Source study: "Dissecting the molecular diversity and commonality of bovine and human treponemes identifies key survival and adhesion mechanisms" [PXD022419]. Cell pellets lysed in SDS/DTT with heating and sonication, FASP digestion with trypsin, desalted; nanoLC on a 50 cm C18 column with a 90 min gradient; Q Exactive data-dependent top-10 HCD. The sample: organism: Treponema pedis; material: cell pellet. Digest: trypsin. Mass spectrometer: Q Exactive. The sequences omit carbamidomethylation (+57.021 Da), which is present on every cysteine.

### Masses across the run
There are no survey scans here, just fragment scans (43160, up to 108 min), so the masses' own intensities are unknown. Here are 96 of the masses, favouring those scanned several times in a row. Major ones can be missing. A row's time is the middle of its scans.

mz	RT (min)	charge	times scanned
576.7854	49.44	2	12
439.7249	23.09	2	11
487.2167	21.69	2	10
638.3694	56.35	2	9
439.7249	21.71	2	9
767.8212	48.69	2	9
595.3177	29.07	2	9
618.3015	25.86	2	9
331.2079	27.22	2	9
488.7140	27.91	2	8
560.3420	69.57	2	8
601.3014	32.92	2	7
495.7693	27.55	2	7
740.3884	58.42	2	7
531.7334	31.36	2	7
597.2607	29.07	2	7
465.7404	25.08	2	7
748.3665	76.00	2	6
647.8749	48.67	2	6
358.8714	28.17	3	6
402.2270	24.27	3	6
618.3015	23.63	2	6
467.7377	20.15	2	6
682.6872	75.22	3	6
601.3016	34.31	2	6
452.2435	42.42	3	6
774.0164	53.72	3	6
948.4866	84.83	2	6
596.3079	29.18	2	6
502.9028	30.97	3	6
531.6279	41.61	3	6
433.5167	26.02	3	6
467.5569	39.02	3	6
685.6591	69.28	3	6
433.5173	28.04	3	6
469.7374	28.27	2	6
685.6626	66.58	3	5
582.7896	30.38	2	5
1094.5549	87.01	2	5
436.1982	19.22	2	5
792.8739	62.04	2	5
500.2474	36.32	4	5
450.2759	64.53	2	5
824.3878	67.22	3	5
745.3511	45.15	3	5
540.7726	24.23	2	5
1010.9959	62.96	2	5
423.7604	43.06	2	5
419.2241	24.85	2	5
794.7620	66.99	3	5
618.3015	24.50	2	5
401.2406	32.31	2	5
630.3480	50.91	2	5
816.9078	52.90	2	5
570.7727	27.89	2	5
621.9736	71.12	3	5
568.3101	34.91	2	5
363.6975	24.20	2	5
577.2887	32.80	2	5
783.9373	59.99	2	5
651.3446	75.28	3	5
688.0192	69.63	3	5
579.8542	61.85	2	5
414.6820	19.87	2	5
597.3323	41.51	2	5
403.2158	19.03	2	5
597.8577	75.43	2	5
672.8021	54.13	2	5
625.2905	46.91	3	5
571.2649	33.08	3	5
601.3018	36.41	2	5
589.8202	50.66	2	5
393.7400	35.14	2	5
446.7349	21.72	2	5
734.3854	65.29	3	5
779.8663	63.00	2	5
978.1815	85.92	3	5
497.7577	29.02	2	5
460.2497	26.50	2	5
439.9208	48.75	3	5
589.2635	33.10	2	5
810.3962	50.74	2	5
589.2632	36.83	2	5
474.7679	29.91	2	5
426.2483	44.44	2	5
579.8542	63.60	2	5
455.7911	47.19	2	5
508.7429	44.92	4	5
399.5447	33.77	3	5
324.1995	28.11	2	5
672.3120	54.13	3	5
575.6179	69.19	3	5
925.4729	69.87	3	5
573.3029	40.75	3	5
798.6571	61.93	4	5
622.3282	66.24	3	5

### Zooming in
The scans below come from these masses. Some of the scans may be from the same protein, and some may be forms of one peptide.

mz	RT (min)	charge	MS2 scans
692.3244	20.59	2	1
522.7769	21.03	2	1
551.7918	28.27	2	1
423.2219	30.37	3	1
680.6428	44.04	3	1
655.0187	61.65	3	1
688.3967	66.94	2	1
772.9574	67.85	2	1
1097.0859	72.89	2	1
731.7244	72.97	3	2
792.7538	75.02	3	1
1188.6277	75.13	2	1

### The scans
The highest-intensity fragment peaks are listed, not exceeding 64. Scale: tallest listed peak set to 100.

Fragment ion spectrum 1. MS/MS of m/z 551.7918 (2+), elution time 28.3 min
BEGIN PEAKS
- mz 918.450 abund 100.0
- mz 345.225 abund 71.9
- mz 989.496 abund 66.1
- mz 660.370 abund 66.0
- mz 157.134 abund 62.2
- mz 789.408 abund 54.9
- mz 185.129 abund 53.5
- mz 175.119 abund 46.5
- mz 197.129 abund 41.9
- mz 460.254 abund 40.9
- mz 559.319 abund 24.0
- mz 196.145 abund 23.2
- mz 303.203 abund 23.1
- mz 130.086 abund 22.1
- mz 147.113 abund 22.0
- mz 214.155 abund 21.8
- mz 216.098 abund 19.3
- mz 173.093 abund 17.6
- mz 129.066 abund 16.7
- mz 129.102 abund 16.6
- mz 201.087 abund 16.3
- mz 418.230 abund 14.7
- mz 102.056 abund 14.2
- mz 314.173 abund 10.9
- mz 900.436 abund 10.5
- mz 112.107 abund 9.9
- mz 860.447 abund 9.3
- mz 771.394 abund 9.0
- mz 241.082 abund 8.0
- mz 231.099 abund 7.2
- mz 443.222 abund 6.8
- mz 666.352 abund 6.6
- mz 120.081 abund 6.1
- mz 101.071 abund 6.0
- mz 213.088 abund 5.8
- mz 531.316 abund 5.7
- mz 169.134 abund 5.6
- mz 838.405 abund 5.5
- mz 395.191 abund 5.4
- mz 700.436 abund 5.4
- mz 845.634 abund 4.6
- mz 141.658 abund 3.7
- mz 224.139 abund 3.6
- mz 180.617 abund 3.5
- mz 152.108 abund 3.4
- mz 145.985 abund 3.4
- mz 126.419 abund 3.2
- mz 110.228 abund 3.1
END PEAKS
Candidate sequences:
- IAEETVDAVR: firm, 99%
Protein: Uncharacterized protein (TPE_0832, S5ZYW6, Treponema pedis)
Fragment assignments:
m/z 102.056: immonium E
m/z 157.134: a2
m/z 173.093: internal-AE-28
m/z 175.119: y1
m/z 185.129: b2
m/z 201.087: internal-AE
m/z 213.088: internal-ET-18
m/z 231.099: internal-ET
m/z 314.173: b3
m/z 345.225: y3
m/z 443.222: b4
m/z 460.254: y4
m/z 559.319: y5
m/z 660.370: y6
m/z 771.394: y7-18
m/z 789.408: y7
m/z 900.436: y8-18
m/z 918.450: y8
m/z 989.496: y9

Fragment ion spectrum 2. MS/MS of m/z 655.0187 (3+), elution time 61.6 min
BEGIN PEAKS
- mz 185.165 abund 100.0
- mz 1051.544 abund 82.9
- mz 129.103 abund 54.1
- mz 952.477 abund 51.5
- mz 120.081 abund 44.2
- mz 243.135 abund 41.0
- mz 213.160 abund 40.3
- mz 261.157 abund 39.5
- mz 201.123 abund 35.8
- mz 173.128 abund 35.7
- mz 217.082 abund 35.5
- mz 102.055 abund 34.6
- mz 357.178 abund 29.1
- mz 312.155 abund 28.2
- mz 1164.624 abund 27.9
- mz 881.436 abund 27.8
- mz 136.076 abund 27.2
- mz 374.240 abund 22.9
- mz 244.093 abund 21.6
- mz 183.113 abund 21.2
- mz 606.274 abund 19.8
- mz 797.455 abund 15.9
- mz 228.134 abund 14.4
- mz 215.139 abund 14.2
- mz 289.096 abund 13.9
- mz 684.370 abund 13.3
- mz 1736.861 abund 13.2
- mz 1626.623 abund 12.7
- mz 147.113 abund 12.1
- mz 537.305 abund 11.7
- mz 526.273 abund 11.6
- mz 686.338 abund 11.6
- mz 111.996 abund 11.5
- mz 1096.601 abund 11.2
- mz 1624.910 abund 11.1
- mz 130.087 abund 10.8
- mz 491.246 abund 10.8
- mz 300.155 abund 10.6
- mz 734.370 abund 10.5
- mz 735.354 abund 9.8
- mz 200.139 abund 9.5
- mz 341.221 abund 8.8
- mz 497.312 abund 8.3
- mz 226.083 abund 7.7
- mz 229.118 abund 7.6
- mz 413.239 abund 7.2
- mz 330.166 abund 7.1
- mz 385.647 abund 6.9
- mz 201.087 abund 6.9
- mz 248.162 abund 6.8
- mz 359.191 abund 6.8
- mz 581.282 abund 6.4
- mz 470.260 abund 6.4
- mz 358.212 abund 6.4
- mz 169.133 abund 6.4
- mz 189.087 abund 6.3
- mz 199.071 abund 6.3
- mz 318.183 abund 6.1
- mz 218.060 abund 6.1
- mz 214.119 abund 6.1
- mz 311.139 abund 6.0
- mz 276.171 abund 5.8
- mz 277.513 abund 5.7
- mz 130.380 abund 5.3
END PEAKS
Candidate sequences:
- ISELENLIVAFKDDQTK: firm, 99%
Protein: Uncharacterized protein (TPE_2544, S6A522, Treponema pedis)
Fragment assignments:
m/z 102.055: immonium E
m/z 120.081: immonium F
m/z 129.103: y1-18
m/z 130.087: y1-17
m/z 147.113: y1
m/z 173.128: a2
m/z 183.113: b2-18
m/z 201.123: b2
m/z 248.162: y2
m/z 312.155: b3-18
m/z 318.183: internal-VAF
m/z 330.166: b3
m/z 341.221: internal-NLI
m/z 357.178: internal-LEN
m/z 358.212: y3-18
m/z 359.191: y3-17
m/z 470.260: internal-LENL
m/z 491.246: y4
m/z 526.273: y9^2+
m/z 606.274: y5
m/z 686.338: b6
m/z 734.370: y6
m/z 881.436: y7
m/z 952.477: y8
m/z 1051.544: y9
m/z 1164.624: y10
Likely co-fragmented peptide: IVEAVLFYLNK/2 at m/z 654.88, with b2 213.160, y2 261.157, y3 374.240, b4 413.239, y4 537.305, y5 684.370, y6 797.455, y9 1096.601

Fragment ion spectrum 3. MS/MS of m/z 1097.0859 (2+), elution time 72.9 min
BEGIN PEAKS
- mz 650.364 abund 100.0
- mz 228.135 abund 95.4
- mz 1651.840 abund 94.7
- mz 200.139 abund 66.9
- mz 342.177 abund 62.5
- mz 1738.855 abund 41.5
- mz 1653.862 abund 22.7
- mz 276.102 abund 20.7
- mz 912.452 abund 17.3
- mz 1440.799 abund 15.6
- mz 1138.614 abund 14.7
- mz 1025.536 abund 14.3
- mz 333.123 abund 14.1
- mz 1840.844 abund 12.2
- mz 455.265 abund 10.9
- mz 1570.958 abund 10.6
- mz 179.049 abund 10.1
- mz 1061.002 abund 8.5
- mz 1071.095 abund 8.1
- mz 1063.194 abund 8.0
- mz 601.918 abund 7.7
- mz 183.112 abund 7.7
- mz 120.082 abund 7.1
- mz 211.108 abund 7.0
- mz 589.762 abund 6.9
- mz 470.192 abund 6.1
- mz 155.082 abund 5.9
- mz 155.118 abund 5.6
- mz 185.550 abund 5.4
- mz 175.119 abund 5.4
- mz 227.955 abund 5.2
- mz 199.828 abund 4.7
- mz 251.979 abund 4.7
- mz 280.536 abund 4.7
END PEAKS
Candidate sequences:
- NINISPDTSIIIFDGAAYLR: good, 90%
Protein: Uncharacterized protein (TPE_0832, S5ZYW6, Treponema pedis)
Fragment assignments:
m/z 120.082: immonium F
m/z 175.119: y1
m/z 200.139: a2
m/z 211.108: b2-17
m/z 228.135: b2
m/z 342.177: b3
m/z 455.265: b4
m/z 650.364: y6
m/z 912.452: y8
m/z 1025.536: y9
m/z 1138.614: y10
m/z 1651.840: y15
m/z 1653.862: b16-18

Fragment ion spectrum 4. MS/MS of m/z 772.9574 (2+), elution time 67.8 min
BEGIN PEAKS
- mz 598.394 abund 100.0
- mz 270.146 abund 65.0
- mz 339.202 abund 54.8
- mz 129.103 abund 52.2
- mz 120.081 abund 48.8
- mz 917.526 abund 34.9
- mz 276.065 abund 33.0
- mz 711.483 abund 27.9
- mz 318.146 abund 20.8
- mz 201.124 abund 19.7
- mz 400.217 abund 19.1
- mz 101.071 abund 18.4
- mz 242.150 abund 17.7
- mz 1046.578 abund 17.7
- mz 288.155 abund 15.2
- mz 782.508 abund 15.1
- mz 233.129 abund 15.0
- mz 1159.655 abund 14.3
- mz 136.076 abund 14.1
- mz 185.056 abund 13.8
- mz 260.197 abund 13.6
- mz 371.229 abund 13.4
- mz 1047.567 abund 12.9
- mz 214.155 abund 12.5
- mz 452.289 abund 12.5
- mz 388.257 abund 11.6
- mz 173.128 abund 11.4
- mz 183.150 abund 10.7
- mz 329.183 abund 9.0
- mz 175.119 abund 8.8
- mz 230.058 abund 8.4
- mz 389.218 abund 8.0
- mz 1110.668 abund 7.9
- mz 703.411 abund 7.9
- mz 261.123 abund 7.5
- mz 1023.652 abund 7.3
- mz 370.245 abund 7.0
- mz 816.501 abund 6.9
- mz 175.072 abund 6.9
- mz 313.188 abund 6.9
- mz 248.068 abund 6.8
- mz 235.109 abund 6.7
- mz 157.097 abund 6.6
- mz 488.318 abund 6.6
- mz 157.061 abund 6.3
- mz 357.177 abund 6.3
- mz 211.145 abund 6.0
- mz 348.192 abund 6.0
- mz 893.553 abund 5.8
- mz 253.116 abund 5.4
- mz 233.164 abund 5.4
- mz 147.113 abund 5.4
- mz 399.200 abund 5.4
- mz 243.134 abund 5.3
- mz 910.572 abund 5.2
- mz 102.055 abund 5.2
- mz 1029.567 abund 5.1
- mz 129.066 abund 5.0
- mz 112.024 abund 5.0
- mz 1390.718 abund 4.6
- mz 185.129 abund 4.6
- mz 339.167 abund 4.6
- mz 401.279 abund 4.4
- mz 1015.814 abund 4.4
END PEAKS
Candidate sequences:
- SSLFSLQALPLQLK: firm, 99%
Protein: Uncharacterized protein (TPE_0832, S5ZYW6, Treponema pedis)
Fragment assignments:
m/z 101.071: immonium Q
m/z 120.081: immonium F
m/z 129.103: y1-18
m/z 147.113: y1
m/z 157.061: b2-18
m/z 175.072: b2
m/z 260.197: y2
m/z 270.146: b3-18
m/z 288.155: b3
m/z 313.188: internal-LQA
m/z 329.183: internal-SLQ
m/z 339.202: internal-PLQ
m/z 348.192: internal-SLF
m/z 370.245: y3-18
m/z 371.229: y3-17
m/z 388.257: y3
m/z 400.217: internal-SLQA
m/z 452.289: internal-LPLQ
m/z 598.394: y5
m/z 711.483: y6
m/z 782.508: y7
m/z 893.553: y8-17
m/z 910.572: y8
m/z 1023.652: y9

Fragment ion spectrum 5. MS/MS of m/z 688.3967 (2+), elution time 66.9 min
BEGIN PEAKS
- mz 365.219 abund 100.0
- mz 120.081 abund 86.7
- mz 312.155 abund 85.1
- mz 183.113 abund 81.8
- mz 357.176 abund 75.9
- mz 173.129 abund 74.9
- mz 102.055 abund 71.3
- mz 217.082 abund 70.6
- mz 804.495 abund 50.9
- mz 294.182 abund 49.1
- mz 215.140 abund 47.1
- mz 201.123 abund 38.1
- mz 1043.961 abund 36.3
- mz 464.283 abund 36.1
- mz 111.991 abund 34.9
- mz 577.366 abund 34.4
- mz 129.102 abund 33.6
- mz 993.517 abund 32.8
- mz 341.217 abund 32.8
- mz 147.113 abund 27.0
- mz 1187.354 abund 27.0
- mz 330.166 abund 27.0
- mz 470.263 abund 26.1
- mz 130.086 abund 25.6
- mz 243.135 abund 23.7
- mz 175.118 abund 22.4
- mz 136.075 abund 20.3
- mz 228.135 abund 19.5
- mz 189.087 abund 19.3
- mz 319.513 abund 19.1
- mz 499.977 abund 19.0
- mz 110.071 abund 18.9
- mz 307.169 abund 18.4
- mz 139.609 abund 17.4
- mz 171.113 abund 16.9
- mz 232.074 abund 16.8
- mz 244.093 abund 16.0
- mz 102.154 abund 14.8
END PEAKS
Relative to scan 2, the neutral mass is about 587.26 Da lighter. The peaks in common include scan 2's b2, b3 and y1. Moved by the same mass: that scan's y7 to 294.182 (y2 here), y8 to 365.219 (y3 here), y9 to 464.283 (y4 here), y10 to 577.366 (y5 here).
Candidate sequences:
- ISELENLIVAFK: firm, 99%
Protein: Uncharacterized protein (TPE_2544, S6A522, Treponema pedis)
Fragment assignments:
m/z 102.055: immonium E
m/z 120.081: immonium F
m/z 129.102: y1-18
m/z 130.086: y1-17
m/z 147.113: y1
m/z 171.113: internal-VA
m/z 173.129: a2
m/z 183.113: b2-18
m/z 189.087: internal-SE-28
m/z 201.123: b2
m/z 215.140: internal-EL-28
m/z 217.082: internal-SE
m/z 228.135: internal-NL
m/z 243.135: internal-EL
m/z 244.093: internal-EN
m/z 294.182: y2
m/z 312.155: b3-18
m/z 330.166: b3
m/z 341.217: internal-NLI
m/z 357.176: internal-LEN
m/z 365.219: y3
m/z 464.283: y4
m/z 470.263: internal-LENL
m/z 577.366: y5
m/z 804.495: y7

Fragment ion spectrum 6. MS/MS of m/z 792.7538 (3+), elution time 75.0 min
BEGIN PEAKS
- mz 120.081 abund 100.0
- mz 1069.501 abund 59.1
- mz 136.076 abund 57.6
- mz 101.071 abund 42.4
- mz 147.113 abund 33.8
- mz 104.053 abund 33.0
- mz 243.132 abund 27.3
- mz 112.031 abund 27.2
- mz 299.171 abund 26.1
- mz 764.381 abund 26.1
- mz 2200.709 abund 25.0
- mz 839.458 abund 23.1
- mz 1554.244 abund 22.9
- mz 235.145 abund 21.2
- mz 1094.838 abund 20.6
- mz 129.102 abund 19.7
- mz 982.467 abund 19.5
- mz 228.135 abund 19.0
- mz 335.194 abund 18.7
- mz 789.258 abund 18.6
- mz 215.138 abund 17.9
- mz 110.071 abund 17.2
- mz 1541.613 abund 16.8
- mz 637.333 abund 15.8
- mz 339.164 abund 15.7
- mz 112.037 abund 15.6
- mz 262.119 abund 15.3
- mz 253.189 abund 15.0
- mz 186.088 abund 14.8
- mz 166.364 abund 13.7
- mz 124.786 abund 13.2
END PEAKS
Candidate sequences:
- IEQGIINALNQLSAFENSVSTK: good, 90%
Protein: Uncharacterized protein (TPE_2544, S6A522, Treponema pedis)
Fragment assignments:
m/z 101.071: immonium Q
m/z 120.081: immonium F
m/z 129.102: y1-18
m/z 147.113: y1
m/z 186.088: internal-QG
m/z 215.138: a2
m/z 228.135: internal-IN
m/z 243.132: b2
m/z 299.171: internal-QGI
m/z 335.194: y3
m/z 764.381: y7
m/z 839.458: b8
m/z 982.467: y9
m/z 1069.501: y10

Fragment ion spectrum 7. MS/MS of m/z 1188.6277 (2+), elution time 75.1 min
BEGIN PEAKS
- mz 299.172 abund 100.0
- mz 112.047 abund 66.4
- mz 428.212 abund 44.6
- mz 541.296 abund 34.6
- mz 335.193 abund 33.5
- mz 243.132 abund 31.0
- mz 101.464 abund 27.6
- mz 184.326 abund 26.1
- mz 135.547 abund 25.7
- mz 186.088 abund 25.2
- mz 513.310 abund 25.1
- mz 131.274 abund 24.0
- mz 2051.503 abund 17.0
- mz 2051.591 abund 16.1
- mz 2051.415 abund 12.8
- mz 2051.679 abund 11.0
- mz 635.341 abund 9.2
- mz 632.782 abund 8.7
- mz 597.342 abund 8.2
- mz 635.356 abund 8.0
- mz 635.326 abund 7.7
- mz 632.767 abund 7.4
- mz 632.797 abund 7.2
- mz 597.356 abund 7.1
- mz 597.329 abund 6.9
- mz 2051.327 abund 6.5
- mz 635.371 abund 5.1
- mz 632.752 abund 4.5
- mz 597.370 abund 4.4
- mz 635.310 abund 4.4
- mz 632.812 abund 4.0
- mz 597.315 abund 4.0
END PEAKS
Candidate sequences:
- IEQGIINALNQLSAFENSVSTK: tentative, 60%
Protein: Uncharacterized protein (TPE_2544, S6A522, Treponema pedis), if the peptide is right
Fragment assignments:
m/z 243.132: b2
m/z 299.172: internal-QGI
m/z 335.193: y3
m/z 428.212: b4
m/z 541.296: b5
m/z 635.341: y6

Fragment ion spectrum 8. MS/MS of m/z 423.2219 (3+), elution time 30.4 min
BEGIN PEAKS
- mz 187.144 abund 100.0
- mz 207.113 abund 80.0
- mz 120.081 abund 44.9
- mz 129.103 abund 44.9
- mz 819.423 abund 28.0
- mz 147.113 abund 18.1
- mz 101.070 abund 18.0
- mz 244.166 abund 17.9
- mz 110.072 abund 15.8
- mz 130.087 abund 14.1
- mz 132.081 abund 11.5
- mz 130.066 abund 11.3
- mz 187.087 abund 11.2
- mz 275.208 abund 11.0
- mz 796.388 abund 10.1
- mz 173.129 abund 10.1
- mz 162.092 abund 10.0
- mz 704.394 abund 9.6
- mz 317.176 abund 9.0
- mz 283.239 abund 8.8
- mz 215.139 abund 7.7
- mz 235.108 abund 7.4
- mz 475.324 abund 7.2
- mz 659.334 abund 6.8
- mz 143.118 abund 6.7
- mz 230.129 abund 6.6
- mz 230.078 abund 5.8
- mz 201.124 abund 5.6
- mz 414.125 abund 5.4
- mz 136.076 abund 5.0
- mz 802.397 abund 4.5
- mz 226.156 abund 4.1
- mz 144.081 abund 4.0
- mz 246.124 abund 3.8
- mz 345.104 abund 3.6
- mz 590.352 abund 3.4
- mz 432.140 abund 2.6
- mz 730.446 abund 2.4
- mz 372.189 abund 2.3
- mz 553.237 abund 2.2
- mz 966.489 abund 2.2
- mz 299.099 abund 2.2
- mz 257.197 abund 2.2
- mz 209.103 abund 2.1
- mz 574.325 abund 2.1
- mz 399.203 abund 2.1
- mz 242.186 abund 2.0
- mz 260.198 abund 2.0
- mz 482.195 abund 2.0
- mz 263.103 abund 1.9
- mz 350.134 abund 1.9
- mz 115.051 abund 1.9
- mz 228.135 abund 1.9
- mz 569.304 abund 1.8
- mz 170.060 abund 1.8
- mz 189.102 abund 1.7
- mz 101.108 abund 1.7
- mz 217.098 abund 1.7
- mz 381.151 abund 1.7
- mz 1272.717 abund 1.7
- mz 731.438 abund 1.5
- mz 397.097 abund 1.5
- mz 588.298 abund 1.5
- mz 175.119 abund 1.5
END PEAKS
Candidate sequences:
- TLSFDNDSLKK: firm, 98%
Protein: Uncharacterized protein (TPE_2544, S6A522, Treponema pedis)
Fragment assignments:
m/z 101.108: immonium K
m/z 120.081: immonium F
m/z 129.103: y1-18
m/z 130.087: y1-17
m/z 147.113: y1
m/z 173.129: internal-LS-28
m/z 187.144: a2
m/z 201.124: internal-LS
m/z 207.113: internal-SF-28
m/z 215.139: b2
m/z 217.098: internal-SF-18
m/z 230.078: internal-DN
m/z 235.108: internal-SF
m/z 242.186: internal-LK
m/z 257.197: y2-18
m/z 263.103: internal-FD
m/z 275.208: y2
m/z 345.104: internal-DND
m/z 350.134: internal-SFD
m/z 432.140: internal-DNDS
m/z 475.324: y4
m/z 590.352: y5
m/z 704.394: y6
m/z 802.397: y7-17
m/z 819.423: y7
m/z 966.489: y8

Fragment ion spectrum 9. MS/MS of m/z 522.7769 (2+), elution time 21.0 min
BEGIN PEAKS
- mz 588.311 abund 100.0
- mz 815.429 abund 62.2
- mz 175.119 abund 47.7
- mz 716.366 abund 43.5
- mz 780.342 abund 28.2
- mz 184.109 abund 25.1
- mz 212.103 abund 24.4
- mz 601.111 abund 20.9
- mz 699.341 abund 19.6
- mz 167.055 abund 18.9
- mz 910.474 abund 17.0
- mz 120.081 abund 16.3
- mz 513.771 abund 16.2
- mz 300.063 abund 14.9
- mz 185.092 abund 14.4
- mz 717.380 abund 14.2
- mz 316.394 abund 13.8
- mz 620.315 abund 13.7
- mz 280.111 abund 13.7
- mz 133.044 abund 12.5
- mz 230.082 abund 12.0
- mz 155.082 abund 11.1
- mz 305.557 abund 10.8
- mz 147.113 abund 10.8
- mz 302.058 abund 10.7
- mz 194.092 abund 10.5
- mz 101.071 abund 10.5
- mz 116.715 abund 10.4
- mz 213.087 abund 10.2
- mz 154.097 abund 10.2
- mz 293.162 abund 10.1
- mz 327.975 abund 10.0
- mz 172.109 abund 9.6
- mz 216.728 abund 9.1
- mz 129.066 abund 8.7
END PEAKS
Candidate sequences:
- QTVQGEINR: firm, 99%
Protein: Uncharacterized protein (TPE_2544, S6A522, Treponema pedis)
Fragment assignments:
m/z 101.071: a1
m/z 175.119: y1
m/z 212.103: b2-18
m/z 213.087: b2-17
m/z 513.771: parent-18^2+
m/z 588.311: y5
m/z 699.341: y6-17
m/z 716.366: y6
m/z 815.429: y7

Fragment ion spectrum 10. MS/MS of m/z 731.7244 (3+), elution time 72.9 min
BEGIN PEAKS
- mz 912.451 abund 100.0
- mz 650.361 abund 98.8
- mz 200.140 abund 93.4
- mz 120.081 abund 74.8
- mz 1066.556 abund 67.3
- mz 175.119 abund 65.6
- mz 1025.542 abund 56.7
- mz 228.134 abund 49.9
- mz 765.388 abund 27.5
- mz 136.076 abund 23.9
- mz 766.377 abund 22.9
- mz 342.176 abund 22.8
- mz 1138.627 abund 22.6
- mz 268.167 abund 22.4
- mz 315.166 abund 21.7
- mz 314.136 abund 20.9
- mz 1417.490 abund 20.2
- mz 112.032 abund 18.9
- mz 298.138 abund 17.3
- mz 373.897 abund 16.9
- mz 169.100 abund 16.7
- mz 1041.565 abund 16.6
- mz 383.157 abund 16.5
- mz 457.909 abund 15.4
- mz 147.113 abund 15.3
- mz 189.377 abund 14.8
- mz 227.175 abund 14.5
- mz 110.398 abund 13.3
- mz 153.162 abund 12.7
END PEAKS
Same neutral mass as scan 3, at another charge and at about the same time. Recurring here: that scan's b2, b3, y1, y6, y8, y9 and y10.
Candidate sequences:
- NINISPDTSIIIFDGAAYLR: good, 90%
Protein: Uncharacterized protein (TPE_0832, S5ZYW6, Treponema pedis)
Fragment assignments:
m/z 120.081: immonium F
m/z 136.076: immonium Y
m/z 175.119: y1
m/z 200.140: a2
m/z 227.175: internal-II
m/z 228.134: b2
m/z 314.136: internal-PDT
m/z 315.166: internal-NIS
m/z 342.176: b3
m/z 650.361: y6
m/z 765.388: y7
m/z 912.451: y8
m/z 1025.542: y9
m/z 1138.627: y10

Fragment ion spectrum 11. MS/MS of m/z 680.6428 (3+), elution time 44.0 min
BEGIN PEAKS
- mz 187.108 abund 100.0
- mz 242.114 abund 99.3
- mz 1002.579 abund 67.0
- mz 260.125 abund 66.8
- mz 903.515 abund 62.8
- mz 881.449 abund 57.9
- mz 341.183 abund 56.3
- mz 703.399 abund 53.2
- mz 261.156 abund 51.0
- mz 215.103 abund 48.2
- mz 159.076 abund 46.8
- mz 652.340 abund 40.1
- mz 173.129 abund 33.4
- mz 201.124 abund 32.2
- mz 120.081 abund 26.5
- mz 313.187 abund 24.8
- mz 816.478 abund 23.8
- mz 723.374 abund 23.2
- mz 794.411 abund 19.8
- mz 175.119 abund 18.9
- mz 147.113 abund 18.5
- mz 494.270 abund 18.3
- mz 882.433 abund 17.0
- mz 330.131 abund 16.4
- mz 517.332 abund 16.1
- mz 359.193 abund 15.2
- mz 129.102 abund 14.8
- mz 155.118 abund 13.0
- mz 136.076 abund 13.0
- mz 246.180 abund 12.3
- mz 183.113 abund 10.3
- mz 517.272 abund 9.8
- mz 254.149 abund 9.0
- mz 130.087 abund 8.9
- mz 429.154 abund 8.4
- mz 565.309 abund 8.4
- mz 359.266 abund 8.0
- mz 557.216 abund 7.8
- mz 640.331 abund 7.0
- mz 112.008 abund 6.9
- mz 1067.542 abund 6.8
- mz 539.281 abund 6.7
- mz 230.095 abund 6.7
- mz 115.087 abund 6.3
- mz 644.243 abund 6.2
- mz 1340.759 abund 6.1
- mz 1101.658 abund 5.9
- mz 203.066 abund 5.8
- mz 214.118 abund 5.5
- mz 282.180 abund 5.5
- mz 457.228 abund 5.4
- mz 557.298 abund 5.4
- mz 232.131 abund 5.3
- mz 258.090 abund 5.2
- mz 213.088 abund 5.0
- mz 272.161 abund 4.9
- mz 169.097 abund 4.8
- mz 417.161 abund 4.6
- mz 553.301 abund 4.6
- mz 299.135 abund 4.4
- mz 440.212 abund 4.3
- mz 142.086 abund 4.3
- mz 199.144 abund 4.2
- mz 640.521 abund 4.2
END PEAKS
Candidate sequences:
- DVDSPCGNQSVSAASAAFTR: firm, 99%
Protein: Uncharacterized protein (TPE_0832, S5ZYW6, Treponema pedis)
Fragment assignments:
m/z 120.081: immonium F
m/z 175.119: y1
m/z 187.108: a2
m/z 215.103: b2
m/z 330.131: b3
m/z 417.161: b4
m/z 429.154: internal-PCGN
m/z 494.270: y4
m/z 557.216: internal-PCGNQ
m/z 565.309: y5
m/z 644.243: internal-PCGNQS
m/z 652.340: y6
m/z 723.374: y7
m/z 794.411: y8
m/z 881.449: y9
m/z 1067.542: y11
Likely co-fragmented peptide: SATVVSIGEGTLVK/2 at m/z 680.89, with y1 147.113, b2 159.076, y2 246.180, b3 260.125, b4 359.193, y3 359.266, y5 517.332, y7 703.399, y8 816.478, y9 903.515, y10 1002.579

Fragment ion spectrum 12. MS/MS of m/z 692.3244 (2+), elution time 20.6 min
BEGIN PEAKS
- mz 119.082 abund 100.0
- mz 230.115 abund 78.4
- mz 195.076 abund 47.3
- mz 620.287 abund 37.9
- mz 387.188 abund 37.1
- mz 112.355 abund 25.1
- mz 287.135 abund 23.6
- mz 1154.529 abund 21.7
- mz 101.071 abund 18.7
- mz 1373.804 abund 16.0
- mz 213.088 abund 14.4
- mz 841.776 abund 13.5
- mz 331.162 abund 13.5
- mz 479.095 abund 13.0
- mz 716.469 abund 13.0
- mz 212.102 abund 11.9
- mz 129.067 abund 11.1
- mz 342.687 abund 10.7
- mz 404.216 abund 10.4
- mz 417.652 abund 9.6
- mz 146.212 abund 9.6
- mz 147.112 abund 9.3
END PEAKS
Candidate sequences:
- TQTGQTFSEQEK: good, 90%
Protein: Uncharacterized protein (TPE_2544, S6A522, Treponema pedis)
Fragment assignments:
m/z 101.071: immonium Q
m/z 147.112: y1
m/z 212.102: b2-18
m/z 213.088: b2-17
m/z 230.115: b2
m/z 287.135: internal-QTG
m/z 331.162: b3
m/z 387.188: y3-17
m/z 404.216: y3
m/z 620.287: y5
m/z 1154.529: y10

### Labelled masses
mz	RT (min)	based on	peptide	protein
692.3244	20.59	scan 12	TQTGQTFSEQEK	Uncharacterized protein (S6A522)
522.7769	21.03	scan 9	QTVQGEINR	Uncharacterized protein (S6A522)
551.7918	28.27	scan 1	IAEETVDAVR	Uncharacterized protein (S5ZYW6)
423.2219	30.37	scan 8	TLSFDNDSLKK	Uncharacterized protein (S6A522)
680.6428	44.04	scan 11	DVDSPCGNQSVSAASAAFTR	Uncharacterized protein (S5ZYW6)
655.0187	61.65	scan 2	ISELENLIVAFKDDQTK	Uncharacterized protein (S6A522)
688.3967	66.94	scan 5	ISELENLIVAFK	Uncharacterized protein (S6A522)
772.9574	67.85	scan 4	SSLFSLQALPLQLK	Uncharacterized protein (S5ZYW6)
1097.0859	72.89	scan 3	NINISPDTSIIIFDGAAYLR	Uncharacterized protein (S5ZYW6)
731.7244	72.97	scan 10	NINISPDTSIIIFDGAAYLR	Uncharacterized protein (S5ZYW6)
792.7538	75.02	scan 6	IEQGIINALNQLSAFENSVSTK	Uncharacterized protein (S6A522)
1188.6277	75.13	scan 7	IEQGIINALNQLSAFENSVSTK (uncertain)	Uncharacterized protein (S6A522), if the peptide is right

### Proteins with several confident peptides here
- Scans 1, 3, 4, 10 and 11: 4 peptides of Uncharacterized protein (TPE_0832, S5ZYW6, Treponema pedis). These scans cover residues 52-85 and 131-160 of its 213 residues.
- Scans 2, 5, 6, 8, 9 and 12: 6 peptides of Uncharacterized protein (TPE_2544, S6A522, Treponema pedis). These scans cover residues 23-33, 42-80 and 87-107 of its 204 residues. Scan 7 may belong here too.